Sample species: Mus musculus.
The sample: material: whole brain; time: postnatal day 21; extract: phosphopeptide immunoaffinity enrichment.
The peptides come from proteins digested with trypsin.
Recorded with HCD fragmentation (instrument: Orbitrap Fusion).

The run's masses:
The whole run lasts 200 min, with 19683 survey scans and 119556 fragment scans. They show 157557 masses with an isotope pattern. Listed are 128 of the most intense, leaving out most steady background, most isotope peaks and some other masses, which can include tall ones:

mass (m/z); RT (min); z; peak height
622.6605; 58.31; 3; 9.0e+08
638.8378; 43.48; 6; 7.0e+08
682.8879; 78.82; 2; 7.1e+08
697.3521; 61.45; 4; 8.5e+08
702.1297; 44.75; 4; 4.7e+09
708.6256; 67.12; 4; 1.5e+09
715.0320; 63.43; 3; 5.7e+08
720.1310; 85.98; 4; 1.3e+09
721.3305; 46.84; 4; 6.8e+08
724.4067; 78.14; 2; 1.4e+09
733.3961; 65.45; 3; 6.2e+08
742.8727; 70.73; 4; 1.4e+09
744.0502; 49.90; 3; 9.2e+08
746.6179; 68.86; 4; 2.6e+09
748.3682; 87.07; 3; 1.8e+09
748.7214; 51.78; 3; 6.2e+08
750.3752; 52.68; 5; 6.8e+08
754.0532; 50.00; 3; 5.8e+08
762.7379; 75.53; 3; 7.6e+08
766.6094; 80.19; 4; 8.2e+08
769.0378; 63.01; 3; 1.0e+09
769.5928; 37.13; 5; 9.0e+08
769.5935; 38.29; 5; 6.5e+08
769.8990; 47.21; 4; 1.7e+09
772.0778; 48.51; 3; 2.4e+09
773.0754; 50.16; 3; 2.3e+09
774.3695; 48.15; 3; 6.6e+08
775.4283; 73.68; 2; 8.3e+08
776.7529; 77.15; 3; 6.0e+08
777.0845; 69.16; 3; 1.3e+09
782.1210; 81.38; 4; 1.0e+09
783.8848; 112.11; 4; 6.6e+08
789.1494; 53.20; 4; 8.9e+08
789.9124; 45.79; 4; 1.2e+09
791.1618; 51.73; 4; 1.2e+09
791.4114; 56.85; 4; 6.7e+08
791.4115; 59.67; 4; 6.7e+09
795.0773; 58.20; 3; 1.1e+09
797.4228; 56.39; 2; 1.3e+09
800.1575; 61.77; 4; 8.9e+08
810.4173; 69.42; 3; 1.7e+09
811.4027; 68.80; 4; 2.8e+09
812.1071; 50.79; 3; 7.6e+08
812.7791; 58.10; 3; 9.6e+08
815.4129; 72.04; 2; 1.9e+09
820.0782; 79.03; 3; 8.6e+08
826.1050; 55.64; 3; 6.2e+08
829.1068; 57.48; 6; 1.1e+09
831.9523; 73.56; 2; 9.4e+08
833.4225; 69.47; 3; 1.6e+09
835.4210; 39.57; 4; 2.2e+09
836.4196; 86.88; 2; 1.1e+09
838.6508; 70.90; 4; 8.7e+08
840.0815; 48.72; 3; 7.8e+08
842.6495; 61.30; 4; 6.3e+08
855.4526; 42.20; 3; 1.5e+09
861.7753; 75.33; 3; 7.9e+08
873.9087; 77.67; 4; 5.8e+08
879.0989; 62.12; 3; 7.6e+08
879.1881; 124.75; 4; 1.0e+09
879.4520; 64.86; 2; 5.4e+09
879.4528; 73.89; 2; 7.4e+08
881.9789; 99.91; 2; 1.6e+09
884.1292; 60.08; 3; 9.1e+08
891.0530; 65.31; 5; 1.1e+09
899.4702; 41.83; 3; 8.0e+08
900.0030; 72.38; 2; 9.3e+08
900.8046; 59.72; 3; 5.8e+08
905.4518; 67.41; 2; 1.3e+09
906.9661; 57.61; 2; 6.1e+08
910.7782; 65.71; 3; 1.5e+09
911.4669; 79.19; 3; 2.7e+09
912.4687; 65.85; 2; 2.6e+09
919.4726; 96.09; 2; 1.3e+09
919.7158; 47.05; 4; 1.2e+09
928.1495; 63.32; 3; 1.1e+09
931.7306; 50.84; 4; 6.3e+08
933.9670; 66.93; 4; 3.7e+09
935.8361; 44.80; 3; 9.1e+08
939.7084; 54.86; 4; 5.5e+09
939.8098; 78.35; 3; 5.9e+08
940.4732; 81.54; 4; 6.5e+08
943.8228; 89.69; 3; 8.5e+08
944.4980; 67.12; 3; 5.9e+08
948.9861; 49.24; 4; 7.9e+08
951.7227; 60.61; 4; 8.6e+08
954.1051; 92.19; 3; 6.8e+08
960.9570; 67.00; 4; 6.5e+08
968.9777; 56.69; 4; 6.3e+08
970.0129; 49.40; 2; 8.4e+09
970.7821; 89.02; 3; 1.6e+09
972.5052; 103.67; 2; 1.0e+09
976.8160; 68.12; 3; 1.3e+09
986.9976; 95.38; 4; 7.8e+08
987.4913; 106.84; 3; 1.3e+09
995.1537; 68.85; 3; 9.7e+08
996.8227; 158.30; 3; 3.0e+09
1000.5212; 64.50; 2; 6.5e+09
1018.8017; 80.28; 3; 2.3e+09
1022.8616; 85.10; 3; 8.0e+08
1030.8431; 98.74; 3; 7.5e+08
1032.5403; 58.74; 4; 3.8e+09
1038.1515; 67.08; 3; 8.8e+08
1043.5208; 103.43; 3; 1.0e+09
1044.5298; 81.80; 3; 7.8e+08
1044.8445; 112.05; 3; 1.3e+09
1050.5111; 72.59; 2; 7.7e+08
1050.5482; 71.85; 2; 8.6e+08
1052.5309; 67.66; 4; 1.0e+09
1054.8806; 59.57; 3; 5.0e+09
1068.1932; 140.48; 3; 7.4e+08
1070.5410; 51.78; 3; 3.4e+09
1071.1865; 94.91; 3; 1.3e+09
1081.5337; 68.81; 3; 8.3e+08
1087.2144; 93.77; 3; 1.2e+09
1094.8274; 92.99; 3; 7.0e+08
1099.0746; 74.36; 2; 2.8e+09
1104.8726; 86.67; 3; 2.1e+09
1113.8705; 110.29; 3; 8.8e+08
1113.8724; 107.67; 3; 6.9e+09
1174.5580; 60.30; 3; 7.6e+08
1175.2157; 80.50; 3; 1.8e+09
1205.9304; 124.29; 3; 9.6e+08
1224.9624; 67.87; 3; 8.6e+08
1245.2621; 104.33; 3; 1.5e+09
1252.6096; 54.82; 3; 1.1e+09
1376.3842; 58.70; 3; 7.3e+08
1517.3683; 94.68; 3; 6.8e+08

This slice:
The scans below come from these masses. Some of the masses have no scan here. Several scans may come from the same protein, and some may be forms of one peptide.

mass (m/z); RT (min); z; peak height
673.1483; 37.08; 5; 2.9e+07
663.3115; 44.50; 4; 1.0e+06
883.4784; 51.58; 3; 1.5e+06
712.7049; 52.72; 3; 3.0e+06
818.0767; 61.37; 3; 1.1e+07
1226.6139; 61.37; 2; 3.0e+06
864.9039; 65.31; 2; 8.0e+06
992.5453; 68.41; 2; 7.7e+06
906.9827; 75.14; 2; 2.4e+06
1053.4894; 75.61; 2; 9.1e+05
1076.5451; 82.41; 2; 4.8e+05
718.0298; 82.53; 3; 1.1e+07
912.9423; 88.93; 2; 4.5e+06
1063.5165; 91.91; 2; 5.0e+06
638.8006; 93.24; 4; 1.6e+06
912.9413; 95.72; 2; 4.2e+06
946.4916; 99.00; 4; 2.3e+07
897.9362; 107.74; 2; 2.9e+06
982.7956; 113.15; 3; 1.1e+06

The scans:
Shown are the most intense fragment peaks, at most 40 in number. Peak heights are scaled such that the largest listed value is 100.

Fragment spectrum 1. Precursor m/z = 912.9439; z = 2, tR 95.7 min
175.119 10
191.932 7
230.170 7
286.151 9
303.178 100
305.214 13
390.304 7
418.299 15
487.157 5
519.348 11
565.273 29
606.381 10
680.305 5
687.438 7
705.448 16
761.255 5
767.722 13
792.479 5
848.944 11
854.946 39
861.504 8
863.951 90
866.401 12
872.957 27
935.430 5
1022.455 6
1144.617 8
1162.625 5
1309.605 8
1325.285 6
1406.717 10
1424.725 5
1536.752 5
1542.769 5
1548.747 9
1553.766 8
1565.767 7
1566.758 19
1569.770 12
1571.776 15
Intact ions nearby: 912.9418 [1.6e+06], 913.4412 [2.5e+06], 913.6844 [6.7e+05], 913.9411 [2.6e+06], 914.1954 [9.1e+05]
Proposed peptide: (tmtpro)-LTSVSS(ph)SVDFDQR - 95%
Source protein: Isoform 2 of Mechanosensitive cation channel TMEM63B (Tmem63b, Q3TWI9-2) (or a close relative)
What each peak is:
| m/z | ion |
|---|---|
| 175.119 | y(1) |
| 286.151 | y(2)-NH3 |
| 303.178 | y(2) |
| 305.214 | whole tag |
| 390.304 | a(1) |
| 418.299 | b(1) |
| 519.348 | b(2) |
| 565.273 | y(4) |
| 606.381 | b(3) |
| 680.305 | y(5) |
| 687.438 | b(4)-H2O |
| 705.448 | b(4) |
| 792.479 | b(5) |
| 861.504 | b(6)-H3PO4 |
| 863.951 | p-H3PO4++ |
| 866.401 | y(7) |
| 935.430 | y(8)-H3PO4 |
| 1022.455 | y(9)-H3PO4 |
| 1162.625 | b(9)-H3PO4 |
| 1309.605 | y(12)-H3PO4 |
| 1424.725 | b(11)-H3PO4 |

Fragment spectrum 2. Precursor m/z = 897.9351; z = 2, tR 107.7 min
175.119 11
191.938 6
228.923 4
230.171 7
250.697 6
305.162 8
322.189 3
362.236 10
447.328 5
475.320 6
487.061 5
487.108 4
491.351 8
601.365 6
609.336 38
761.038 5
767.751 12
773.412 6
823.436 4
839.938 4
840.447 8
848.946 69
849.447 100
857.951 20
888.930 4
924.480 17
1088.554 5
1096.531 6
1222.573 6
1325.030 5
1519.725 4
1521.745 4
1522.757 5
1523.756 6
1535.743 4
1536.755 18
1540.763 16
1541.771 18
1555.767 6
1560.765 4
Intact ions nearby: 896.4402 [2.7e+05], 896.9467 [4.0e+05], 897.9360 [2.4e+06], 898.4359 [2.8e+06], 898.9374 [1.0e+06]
Proposed peptide: (tmtpro)-GLGS(ph)GDTVDSSIFR - 99%
Source protein: Signal-induced proliferation-associated 1-like protein 3 (Sipa1l3, G3X9J0)
What each peak is:
| m/z | ion |
|---|---|
| 175.119 | y(1) |
| 305.162 | y(2)-NH3 |
| 322.189 | y(2) |
| 362.236 | b(1) |
| 447.328 | a(2) |
| 475.320 | b(2) |
| 601.365 | b(4)-H3PO4 |
| 609.336 | y(5) |
| 773.412 | b(6)-H3PO4 |
| 823.436 | y(7) |
| 848.946 | p-H3PO4++ |
| 849.447 | p-H3PO4++ iso1 |
| 888.930 | p-H2O++ |
| 924.480 | y(8) |
| 1088.554 | b(9)-H3PO4 |
| 1096.531 | y(10) |
| 1222.573 | y(12)-H3PO4 |

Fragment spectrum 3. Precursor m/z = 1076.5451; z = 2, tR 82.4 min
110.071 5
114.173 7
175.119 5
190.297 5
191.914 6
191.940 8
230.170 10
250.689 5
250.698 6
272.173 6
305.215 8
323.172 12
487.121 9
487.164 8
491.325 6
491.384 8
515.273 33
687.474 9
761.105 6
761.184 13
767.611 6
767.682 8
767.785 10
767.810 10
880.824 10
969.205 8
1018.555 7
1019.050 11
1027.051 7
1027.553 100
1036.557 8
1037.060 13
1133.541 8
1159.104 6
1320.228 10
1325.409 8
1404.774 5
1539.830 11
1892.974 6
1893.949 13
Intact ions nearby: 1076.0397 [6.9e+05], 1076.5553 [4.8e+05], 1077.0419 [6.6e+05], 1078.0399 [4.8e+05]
Proposed peptide: (tmtpro)-S(ph)K(tmtpro)DVEFQDGWPR - 90%
Source protein: Signal-induced proliferation-associated 1-like protein 3 (Sipa1l3, G3X9J0)
What each peak is:
| m/z | ion |
|---|---|
| 175.119 | y(1) |
| 272.173 | y(2) |
| 305.215 | whole tag |
| 515.273 | y(4) |
| 1027.553 | p-H3PO4++ |
| 1133.541 | y(9) |
| 1539.830 | b(8)-H3PO4 |

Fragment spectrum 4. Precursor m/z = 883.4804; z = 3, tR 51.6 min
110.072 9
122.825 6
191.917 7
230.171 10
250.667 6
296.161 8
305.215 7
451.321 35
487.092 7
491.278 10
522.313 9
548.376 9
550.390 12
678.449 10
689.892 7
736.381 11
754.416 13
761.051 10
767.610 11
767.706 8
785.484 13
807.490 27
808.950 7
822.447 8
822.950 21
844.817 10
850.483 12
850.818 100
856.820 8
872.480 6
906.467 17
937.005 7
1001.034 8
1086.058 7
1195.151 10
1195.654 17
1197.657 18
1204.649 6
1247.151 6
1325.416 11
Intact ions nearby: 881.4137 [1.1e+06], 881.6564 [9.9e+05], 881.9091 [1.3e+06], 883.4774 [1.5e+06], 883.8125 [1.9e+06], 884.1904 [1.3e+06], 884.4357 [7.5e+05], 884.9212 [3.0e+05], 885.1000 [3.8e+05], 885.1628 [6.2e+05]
Proposed peptide: (tmtpro)-K(tmtpro)QSES(ph)VEEHVEQVK(tmtpro) - 50%; alternatively (tmtpro)-K(tmtpro)QS(ph)ESVEEHVEQVK(tmtpro) - 50%
Same sequence; the site is what is uncertain.
Source protein: Dmx-like 2 (Dmxl2, B0V2P5)
What each peak is for the first candidate:
| m/z | ion |
|---|---|
| 110.072 | Imm-H |
| 305.215 | whole tag |
| 451.321 | y(1) |
| 522.313 | y(6)++ |
| 550.390 | y(2) |
| 678.449 | y(3) |
| 689.892 | b(7)-H3PO4++ |
| 754.416 | b(8)-H3PO4++ |
| 807.490 | y(4) |
| 822.950 | b(9)-H3PO4++ |
| 850.818 | p-H3PO4+++ |
| 872.480 | b(10)-H3PO4++ |
| 937.005 | b(11)-H3PO4++ |
| 1001.034 | b(12)-H3PO4++ |

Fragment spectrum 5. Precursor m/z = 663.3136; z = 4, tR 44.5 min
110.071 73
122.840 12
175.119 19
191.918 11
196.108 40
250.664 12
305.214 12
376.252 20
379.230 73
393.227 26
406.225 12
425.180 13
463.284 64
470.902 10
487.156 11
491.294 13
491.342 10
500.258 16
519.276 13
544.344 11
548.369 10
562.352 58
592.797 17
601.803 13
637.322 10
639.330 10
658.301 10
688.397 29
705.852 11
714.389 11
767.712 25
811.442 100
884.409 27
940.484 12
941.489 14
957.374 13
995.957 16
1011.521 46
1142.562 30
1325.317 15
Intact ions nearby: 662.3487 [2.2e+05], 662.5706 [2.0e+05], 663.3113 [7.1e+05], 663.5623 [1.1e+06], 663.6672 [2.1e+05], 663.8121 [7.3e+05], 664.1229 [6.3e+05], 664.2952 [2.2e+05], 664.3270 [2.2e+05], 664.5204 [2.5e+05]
Proposed peptide: (tmtpro)-ASVGS(ph)PGGSSEAHMAEPTLSTHR - 99%
Source protein: Signal-induced proliferation-associated 1-like protein 3 (Sipa1l3, G3X9J0)
What each peak is:
| m/z | ion |
|---|---|
| 110.071 | Imm-H |
| 175.119 | y(1) |
| 305.214 | whole tag |
| 376.252 | b(1) |
| 406.225 | y(7)++ |
| 425.180 | int(SEAH) |
| 463.284 | b(2) |
| 500.258 | y(4) |
| 544.344 | b(3)-H2O |
| 562.352 | b(3) |
| 688.397 | b(5)-H3PO4 |
| 705.852 | b(13)-H3PO4++ |
| 714.389 | y(6) |
| 811.442 | y(7) |
| 884.409 | y(17)++ |
| 940.484 | y(8) |
| 941.489 | y(8) iso1 |
| 995.957 | y(20)-H3PO4++ |
| 1011.521 | y(9) |
| 1142.562 | y(10) |

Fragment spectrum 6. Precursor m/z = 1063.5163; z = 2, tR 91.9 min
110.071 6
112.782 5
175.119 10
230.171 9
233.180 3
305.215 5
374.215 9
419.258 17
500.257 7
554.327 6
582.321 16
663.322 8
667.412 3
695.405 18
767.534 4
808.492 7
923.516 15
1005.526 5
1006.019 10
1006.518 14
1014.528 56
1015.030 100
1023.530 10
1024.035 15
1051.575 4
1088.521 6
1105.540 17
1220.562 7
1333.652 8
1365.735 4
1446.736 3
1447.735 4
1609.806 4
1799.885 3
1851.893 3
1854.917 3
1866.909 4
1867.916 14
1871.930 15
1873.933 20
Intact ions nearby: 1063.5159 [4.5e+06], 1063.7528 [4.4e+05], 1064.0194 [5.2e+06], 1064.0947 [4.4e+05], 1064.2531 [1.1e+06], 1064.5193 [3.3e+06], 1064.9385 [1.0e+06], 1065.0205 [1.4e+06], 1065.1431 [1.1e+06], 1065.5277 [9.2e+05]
Proposed peptide: (tmtpro)-NYILDQTNVYGS(ph)AQR - 99%
Source protein: Heterogeneous nuclear ribonucleoprotein U-like protein 1 (Hnrnpul1, Q8VDM6)
What each peak is:
| m/z | ion |
|---|---|
| 175.119 | y(1) |
| 305.215 | whole tag |
| 374.215 | y(3) |
| 419.258 | b(1) |
| 500.257 | y(5)-H3PO4 |
| 554.327 | a(2) |
| 582.321 | b(2) |
| 663.322 | y(6)-H3PO4 |
| 667.412 | a(3) |
| 695.405 | b(3) |
| 808.492 | b(4) |
| 923.516 | b(5) |
| 1014.528 | p-H3PO4++ |
| 1015.030 | p-H3PO4++ iso1 |
| 1051.575 | b(6) |
| 1105.540 | y(10)-H3PO4 |
| 1220.562 | y(11)-H3PO4 |
| 1333.652 | y(12)-H3PO4 |
| 1365.735 | b(9) |
| 1446.736 | y(13)-H3PO4 |
| 1447.735 | y(13)-H3PO4 iso1 |
| 1609.806 | y(14)-H3PO4 |

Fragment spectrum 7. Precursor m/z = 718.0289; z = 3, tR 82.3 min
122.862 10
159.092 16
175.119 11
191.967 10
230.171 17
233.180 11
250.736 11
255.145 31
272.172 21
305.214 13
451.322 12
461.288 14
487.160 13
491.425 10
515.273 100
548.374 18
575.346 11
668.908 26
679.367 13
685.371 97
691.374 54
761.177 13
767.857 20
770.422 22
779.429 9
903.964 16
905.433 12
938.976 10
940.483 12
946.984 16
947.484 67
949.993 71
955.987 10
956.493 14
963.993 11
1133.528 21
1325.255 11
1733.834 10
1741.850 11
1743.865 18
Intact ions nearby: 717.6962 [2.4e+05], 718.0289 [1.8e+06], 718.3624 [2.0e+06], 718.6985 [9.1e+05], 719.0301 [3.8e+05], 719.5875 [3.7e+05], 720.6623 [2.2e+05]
Same neutral mass as scan 3, at another charge and at about the same time. The peaks in common include scan 3's y(1), y(2), y(4) and y(9).
Proposed peptide: (tmtpro)-S(ph)K(tmtpro)DVEFQDGWPR - 90%
Source protein: Signal-induced proliferation-associated 1-like protein 3 (Sipa1l3, G3X9J0)
What each peak is:
| m/z | ion |
|---|---|
| 159.092 | Imm-W |
| 175.119 | y(1) |
| 255.145 | y(2)-NH3 |
| 272.172 | y(2) |
| 305.214 | whole tag |
| 461.288 | b(3)-H3PO4++ |
| 515.273 | y(4) |
| 575.346 | b(5)-H3PO4++ |
| 685.371 | p-H3PO4+++ |
| 770.422 | b(8)-H3PO4++ |
| 905.433 | y(7) |
| 1133.528 | y(9) |

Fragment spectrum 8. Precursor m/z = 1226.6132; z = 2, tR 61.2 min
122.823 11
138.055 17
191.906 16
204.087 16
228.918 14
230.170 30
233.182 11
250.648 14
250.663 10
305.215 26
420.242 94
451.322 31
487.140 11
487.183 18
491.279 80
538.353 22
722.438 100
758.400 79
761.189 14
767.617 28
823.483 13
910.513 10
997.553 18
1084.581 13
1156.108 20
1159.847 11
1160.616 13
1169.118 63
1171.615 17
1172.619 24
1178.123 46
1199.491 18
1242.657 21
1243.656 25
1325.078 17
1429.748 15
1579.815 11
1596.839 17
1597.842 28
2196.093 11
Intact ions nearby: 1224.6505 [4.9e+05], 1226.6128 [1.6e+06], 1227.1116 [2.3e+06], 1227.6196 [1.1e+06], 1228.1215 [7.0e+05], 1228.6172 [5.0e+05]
Proposed peptide: (tmtpro)-DAPTS(ph)PASVASSSSTPSSK(tmtpro) - 90%; alternatively (tmtpro)-DAPT(ph)SPASVASSSSTPSSK(tmtpro) - 5%
Same sequence; the site is what is uncertain.
Source protein: Transducin-like enhancer protein 3 (Tle3, Q08122)
What each peak is for the first candidate:
| m/z | ion |
|---|---|
| 305.215 | whole tag |
| 420.242 | b(1) |
| 451.322 | y(1) |
| 491.279 | b(2) |
| 538.353 | y(2) |
| 722.438 | y(4) |
| 758.400 | b(5)-H3PO4 |
| 823.483 | y(5) |
| 910.513 | y(6) |
| 997.553 | y(7) |
| 1084.581 | y(8) |
| 1171.615 | y(9) |
| 1172.619 | y(9) iso1 |
| 1242.657 | y(10) |
| 1243.656 | y(10) iso1 |
| 1579.815 | y(14)-NH3 |
| 1596.839 | y(14) |
| 1597.842 | y(14) iso1 |

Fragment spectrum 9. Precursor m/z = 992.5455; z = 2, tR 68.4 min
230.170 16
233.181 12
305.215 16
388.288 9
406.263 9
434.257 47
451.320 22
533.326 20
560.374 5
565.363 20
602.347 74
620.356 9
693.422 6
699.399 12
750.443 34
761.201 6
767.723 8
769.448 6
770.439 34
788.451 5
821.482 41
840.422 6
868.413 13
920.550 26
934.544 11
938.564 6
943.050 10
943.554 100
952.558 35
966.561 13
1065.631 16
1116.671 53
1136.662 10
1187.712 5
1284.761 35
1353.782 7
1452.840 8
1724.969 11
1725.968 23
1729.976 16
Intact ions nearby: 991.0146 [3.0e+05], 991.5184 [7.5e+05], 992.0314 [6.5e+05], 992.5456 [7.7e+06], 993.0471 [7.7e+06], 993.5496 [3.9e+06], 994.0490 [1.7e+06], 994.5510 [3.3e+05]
Proposed peptide: (tmtpro)-EVS(ph)PAPVVAGQNK(tmtpro) - 99%
Source protein: Signal-induced proliferation-associated 1-like protein 3 (Sipa1l3, G3X9J0)
What each peak is:
| m/z | ion |
|---|---|
| 305.215 | whole tag |
| 406.263 | a(1) |
| 434.257 | b(1) |
| 451.320 | y(1) |
| 533.326 | b(2) |
| 565.363 | y(2) |
| 602.347 | b(3)-H3PO4 |
| 693.422 | y(3) |
| 699.399 | b(4)-H3PO4 |
| 750.443 | y(4) |
| 770.439 | b(5)-H3PO4 |
| 821.482 | y(5) |
| 840.422 | a(5) |
| 868.413 | b(5) |
| 920.550 | y(6) |
| 943.554 | p-H3PO4++ |
| 966.561 | b(7)-H3PO4 |
| 1065.631 | b(8)-H3PO4 |
| 1116.671 | y(8) |
| 1136.662 | b(9)-H3PO4 |
| 1187.712 | y(9) |
| 1284.761 | y(10) |
| 1353.782 | y(11)-H3PO4 |
| 1452.840 | y(12)-H3PO4 |

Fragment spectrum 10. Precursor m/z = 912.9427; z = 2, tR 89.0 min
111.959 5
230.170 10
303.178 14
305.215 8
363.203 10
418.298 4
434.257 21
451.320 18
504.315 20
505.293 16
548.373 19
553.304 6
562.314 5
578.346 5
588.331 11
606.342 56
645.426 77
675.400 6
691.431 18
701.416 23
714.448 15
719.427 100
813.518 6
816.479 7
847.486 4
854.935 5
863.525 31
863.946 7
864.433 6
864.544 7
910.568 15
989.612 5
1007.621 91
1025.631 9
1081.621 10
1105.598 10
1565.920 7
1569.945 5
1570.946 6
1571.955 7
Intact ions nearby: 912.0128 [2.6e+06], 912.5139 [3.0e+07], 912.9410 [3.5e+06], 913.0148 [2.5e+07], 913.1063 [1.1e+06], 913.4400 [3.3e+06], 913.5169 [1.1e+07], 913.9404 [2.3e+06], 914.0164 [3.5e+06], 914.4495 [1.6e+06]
Proposed peptide: (tmtpro)-LTS(ph)VSSSVDFDQR - 20%; alternatively (tmtpro)-LTSVS(ph)SSVDFDQR - 15%; alternatively (tmtpro)-LTSVSS(ph)SVDFDQR - 10%; alternatively (tmtpro)-LT(ph)SVSSSVDFDQR - 10%; alternatively something unlisted - 45%
Same sequence; the site is what is uncertain.
Source protein: Isoform 2 of Mechanosensitive cation channel TMEM63B (Tmem63b, Q3TWI9-2) (or a close relative), if the peptide is right
What each peak is for the first candidate:
| m/z | ion |
|---|---|
| 303.178 | y(2) |
| 305.215 | whole tag |
| 418.298 | b(1) |
| 863.946 | p-H3PO4++ |

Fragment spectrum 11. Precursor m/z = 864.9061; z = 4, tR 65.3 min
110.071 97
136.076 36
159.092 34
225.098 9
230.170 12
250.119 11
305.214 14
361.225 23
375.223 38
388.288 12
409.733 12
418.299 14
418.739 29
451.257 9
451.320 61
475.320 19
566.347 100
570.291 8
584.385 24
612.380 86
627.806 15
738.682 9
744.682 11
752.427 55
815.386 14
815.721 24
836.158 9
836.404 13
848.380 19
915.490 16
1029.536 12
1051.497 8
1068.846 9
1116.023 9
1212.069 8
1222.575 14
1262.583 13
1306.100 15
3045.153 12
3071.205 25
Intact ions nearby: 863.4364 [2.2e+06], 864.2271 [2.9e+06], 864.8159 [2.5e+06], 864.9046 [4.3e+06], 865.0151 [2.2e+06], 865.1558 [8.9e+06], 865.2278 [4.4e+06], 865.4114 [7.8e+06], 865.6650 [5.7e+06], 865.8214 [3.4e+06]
Proposed peptide: (tmtpro)-IGHHSTSDDSSAYRS(ph)VDEVNYWDK(tmtpro) - 35%; alternatively (tmtpro)-IGHHSTSDDSS(ph)AYRSVDEVNYWDK(tmtpro) - 35%; alternatively (tmtpro)-IGHHSTSDDS(ph)SAYRSVDEVNYWDK(tmtpro) - 30%
Same sequence; the site is what is uncertain.
Source protein: 2-oxoisovalerate dehydrogenase subunit alpha, mitochondrial (Bckdha, P50136)
What each peak is for the first candidate:
| m/z | ion |
|---|---|
| 110.071 | Imm-H |
| 136.076 | Imm-Y |
| 159.092 | Imm-W |
| 225.098 | int(HS) |
| 305.214 | whole tag |
| 375.223 | b(4)++ |
| 409.733 | b(5)-H2O++ |
| 418.299 | b(1) |
| 418.739 | b(5)++ |
| 451.320 | y(1) |
| 475.320 | b(2) |
| 566.347 | y(2) |
| 570.291 | b(8)++ |
| 584.385 | a(3) |
| 612.380 | b(3) |
| 627.806 | b(9)++ |
| 752.427 | y(3) |
| 915.490 | y(4) |
| 1029.536 | y(5) |
| 1051.497 | b(17)-H3PO4++ |
| 1116.023 | b(18)-H3PO4++ |
| 1222.575 | b(20)-H3PO4++ |

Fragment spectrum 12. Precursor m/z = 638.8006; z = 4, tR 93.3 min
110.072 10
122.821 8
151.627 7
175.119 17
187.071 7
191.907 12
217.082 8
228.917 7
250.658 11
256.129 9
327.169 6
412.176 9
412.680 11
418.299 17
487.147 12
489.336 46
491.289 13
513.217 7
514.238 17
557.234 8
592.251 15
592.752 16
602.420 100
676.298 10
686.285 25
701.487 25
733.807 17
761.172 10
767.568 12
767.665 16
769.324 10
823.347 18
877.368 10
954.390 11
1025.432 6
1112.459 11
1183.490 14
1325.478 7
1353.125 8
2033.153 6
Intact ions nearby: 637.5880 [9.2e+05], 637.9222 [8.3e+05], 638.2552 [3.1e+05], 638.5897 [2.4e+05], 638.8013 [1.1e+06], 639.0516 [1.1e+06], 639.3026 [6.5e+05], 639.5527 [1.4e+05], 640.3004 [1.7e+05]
Proposed peptide: (tmtpro)-LALVTDADS(ph)VASAMHGDSHDR - 99%
Source protein: Isoform 2 of Mechanosensitive cation channel TMEM63B (Tmem63b, Q3TWI9-2)
What each peak is:
| m/z | ion |
|---|---|
| 110.072 | Imm-H |
| 175.119 | y(1) |
| 187.071 | int(DA) |
| 217.082 | int(TD) |
| 412.176 | y(7)++ |
| 418.299 | b(1) |
| 489.336 | b(2) |
| 513.217 | y(9)++ |
| 514.238 | y(4) |
| 592.251 | y(11)++ |
| 592.752 | y(11)++ iso1 |
| 602.420 | b(3) |
| 676.298 | y(13)-H3PO4++ |
| 686.285 | y(6) |
| 701.487 | b(4) |
| 733.807 | y(14)-H3PO4++ |
| 769.324 | y(15)-H3PO4++ |
| 823.347 | y(7) |
| 877.368 | y(17)-H3PO4++ |
| 954.390 | y(8) |
| 1025.432 | y(9) |
| 1112.459 | y(10) |
| 1183.490 | y(11) |

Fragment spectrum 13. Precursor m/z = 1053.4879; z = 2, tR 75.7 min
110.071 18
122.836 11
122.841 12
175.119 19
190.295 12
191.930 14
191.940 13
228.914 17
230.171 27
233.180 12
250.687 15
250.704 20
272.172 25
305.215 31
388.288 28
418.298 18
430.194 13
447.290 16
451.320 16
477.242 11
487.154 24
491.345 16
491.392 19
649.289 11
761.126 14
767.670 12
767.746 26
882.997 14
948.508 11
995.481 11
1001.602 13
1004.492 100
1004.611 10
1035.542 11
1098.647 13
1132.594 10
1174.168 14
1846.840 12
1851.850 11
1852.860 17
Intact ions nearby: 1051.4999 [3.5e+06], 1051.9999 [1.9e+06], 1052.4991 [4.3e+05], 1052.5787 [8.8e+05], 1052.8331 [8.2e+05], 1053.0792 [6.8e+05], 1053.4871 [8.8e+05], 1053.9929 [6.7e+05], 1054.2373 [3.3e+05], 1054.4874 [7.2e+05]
Proposed peptide: (tmtpro)-IC(cam)LEAGSPTGS(ph)GDQSSR - 65%; alternatively (tmtpro)-IC(cam)LEAGSPT(ph)GSGDQSSR - 20%
Same sequence; the site is what is uncertain.
Source protein: APC membrane recruitment protein 2 (Amer2, Q8CCJ4)
What each peak is for the first candidate:
| m/z | ion |
|---|---|
| 175.119 | y(1) |
| 305.215 | whole tag |
| 418.298 | b(1) |
| 477.242 | y(4) |
| 649.289 | y(6) |
| 948.508 | b(6) |
| 1004.492 | p-H3PO4++ |
| 1035.542 | b(7) |
| 1132.594 | b(8) |

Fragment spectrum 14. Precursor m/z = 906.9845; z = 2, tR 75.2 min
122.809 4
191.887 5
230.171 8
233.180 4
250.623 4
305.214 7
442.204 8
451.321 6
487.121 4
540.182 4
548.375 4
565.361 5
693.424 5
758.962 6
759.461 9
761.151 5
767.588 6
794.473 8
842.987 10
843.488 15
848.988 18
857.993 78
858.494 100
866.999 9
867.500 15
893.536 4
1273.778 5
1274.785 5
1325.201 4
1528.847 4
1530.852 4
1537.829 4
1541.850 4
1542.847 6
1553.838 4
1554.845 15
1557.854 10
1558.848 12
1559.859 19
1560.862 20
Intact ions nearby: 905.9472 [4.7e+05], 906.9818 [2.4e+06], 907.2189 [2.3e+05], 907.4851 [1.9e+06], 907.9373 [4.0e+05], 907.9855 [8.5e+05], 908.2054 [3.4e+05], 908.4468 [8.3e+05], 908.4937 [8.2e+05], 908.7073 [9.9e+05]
Proposed peptide: (ac)-SS(ph)SRPVALVTGANK(tmtpro) - 55%; alternatively (ac)-S(ph)SSRPVALVTGANK(tmtpro) - 35%; alternatively (ac)-SSS(ph)RPVALVTGANK(tmtpro) - 5%
Same sequence; the site is what is uncertain.
Source protein: Carbonyl reductase [NADPH] 1 (Cbr1, P48758)
What each peak is for the first candidate:
| m/z | ion |
|---|---|
| 305.214 | whole tag |
| 442.204 | b(4)-H3PO4 |
| 451.321 | y(1) |
| 540.182 | b(4) |
| 565.361 | y(2) |
| 693.424 | y(4) |
| 758.962 | y(12)++ |
| 759.461 | y(12)++ iso1 |
| 794.473 | y(5) |
| 857.993 | p-H3PO4++ |
| 858.494 | p-H3PO4++ iso1 |
| 893.536 | y(6) |
| 1273.778 | y(10) |
| 1274.785 | y(10) iso1 |

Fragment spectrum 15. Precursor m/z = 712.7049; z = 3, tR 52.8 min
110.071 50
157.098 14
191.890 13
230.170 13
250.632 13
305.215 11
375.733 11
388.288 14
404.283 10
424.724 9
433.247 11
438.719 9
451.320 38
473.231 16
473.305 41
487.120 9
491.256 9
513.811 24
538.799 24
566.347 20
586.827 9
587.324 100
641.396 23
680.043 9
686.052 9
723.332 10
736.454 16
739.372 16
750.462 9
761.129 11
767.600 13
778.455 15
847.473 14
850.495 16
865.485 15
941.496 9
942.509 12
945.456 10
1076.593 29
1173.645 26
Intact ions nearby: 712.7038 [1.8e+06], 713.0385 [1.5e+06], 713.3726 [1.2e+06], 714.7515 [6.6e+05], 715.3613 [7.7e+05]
Proposed peptide: (tmtpro)-VS(ph)PAHSPPENGLDK(tmtpro) - 99%
Source protein: Transducin-like enhancer protein 3 (Tle3, Q08122)
What each peak is:
| m/z | ion |
|---|---|
| 110.071 | Imm-H |
| 305.215 | whole tag |
| 404.283 | b(1) |
| 433.247 | b(6)-H3PO4++ |
| 438.719 | b(5)++ |
| 451.320 | y(1) |
| 473.231 | b(6)-H2O++ |
| 473.305 | b(2)-H3PO4 |
| 538.799 | y(7)++ |
| 566.347 | y(2) |
| 587.324 | y(8)++ |
| 641.396 | b(4)-H3PO4 |
| 680.043 | p-H3PO4+++ |
| 736.454 | y(4) |
| 739.372 | b(4) |
| 778.455 | b(5)-H3PO4 |
| 850.495 | y(5) |
| 865.485 | b(6)-H3PO4 |
| 945.456 | b(6)-H2O |
| 1076.593 | y(7) |
| 1173.645 | y(8) |

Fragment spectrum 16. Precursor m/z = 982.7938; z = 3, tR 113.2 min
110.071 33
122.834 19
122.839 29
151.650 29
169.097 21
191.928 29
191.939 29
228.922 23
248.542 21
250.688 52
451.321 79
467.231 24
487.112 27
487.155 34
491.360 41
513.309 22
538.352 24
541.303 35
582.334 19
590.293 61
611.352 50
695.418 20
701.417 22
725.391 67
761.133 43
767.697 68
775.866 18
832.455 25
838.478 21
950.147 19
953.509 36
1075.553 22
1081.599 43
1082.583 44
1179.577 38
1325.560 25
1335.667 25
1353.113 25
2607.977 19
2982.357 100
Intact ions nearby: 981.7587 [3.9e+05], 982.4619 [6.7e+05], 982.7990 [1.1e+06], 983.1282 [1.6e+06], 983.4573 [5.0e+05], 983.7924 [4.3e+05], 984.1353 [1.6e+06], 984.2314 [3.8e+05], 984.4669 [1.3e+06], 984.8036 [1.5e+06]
Proposed peptide: (tmtpro)-AHS(ph)LGTLDPAFTS(ph)TEDLNC(cam)K(tmtpro) via the M+1 peak - 30%; alternatively (tmtpro)-AHS(ph)LGTLDPAFT(ph)STEDLNC(cam)K(tmtpro) via the M+1 peak - 25%; alternatively (tmtpro)-AHS(ph)LGTLDPAFTST(ph)EDLNC(cam)K(tmtpro) via the M+1 peak - 10%; alternatively (tmtpro)-AHSLGT(ph)LDPAFTS(ph)TEDLNC(cam)K(tmtpro) via the M+1 peak - 10%; alternatively something unlisted - 25%
Same sequence; the site is what is uncertain.
Source protein: Signal-induced proliferation-associated 1-like protein 3 (Sipa1l3, G3X9J0), if the peptide is right
What each peak is for the first candidate:
| m/z | ion |
|---|---|
| 110.071 | Imm-H |
| 451.321 | y(1) |
| 467.231 | b(6)-H2O++ |
| 513.309 | b(2) |
| 541.303 | b(8)-H3PO4++ |
| 582.334 | b(3)-H3PO4 |
| 590.293 | b(8)++ |
| 611.352 | y(2) |
| 695.418 | b(4)-H3PO4 |
| 725.391 | y(3) |
| 838.478 | y(4) |
| 953.509 | y(5) |
| 1081.599 | b(8)-H3PO4 |
| 1179.577 | b(8) |

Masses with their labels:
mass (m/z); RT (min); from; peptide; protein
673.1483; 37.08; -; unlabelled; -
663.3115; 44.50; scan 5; (tmtpro)-ASVGS(ph)PGGSSEAHMAEPTLSTHR; Sipa1l3
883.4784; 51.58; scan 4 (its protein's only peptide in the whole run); (tmtpro)-K(tmtpro)QSES(ph)VEEHVEQVK(tmtpro) (site uncertain); Dmxl2 (rests on one peptide)
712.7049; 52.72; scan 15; (tmtpro)-VS(ph)PAHSPPENGLDK(tmtpro); Tle3
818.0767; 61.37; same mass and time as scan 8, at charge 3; (tmtpro)-DAPTS(ph)PASVASSSSTPSSK(tmtpro) (site uncertain); Tle3
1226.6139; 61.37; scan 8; (tmtpro)-DAPTS(ph)PASVASSSSTPSSK(tmtpro) (site uncertain); Tle3
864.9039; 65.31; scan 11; (tmtpro)-IGHHSTSDDSSAYRS(ph)VDEVNYWDK(tmtpro) (site uncertain); Bckdha
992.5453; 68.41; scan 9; (tmtpro)-EVS(ph)PAPVVAGQNK(tmtpro); Sipa1l3
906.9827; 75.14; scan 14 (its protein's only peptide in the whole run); (ac)-SS(ph)SRPVALVTGANK(tmtpro) (site uncertain); Cbr1 (rests on one peptide)
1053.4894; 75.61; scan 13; (tmtpro)-IC(cam)LEAGSPTGS(ph)GDQSSR (site uncertain); Amer2
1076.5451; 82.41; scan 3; (tmtpro)-S(ph)K(tmtpro)DVEFQDGWPR; Sipa1l3
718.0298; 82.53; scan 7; (tmtpro)-S(ph)K(tmtpro)DVEFQDGWPR; Sipa1l3
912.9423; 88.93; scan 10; (tmtpro)-LTS(ph)VSSSVDFDQR (only a guess); Tmem63b (or a close relative), if the peptide is right
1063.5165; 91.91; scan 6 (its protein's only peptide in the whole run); (tmtpro)-NYILDQTNVYGS(ph)AQR; Hnrnpul1 (rests on one peptide)
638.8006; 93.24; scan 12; (tmtpro)-LALVTDADS(ph)VASAMHGDSHDR; Tmem63b
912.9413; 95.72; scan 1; (tmtpro)-LTSVSS(ph)SVDFDQR; Tmem63b (or a close relative)
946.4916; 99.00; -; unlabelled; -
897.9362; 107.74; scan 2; (tmtpro)-GLGS(ph)GDTVDSSIFR; Sipa1l3
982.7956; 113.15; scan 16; (tmtpro)-AHS(ph)LGTLDPAFTS(ph)TEDLNC(cam)K(tmtpro) via the M+1 peak (only a guess); Sipa1l3, if the peptide is right

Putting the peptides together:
- Scans 1 and 12: 2 peptides of Isoform 2 of Mechanosensitive cation channel TMEM63B (Tmem63b, Q3TWI9-2). These scans cover residues 72-92 and 96-108 of its 819 residues. 1 of the peptides could also come from a close relative. Scan 10 may belong here too.
- Scans 2, 3, 5, 7 and 9: 4 peptides of Signal-induced proliferation-associated 1-like protein 3 (Sipa1l3, G3X9J0). These scans cover residues 140-151, 283-296, 440-462 and 1356-1368 of its 1776 residues. Scan 16 may belong here too.
- Scans 8 and 15: 2 peptides of Transducin-like enhancer protein 3 (Tle3, Q08122). These scans cover residues 262-275 and 282-300 of its 772 residues.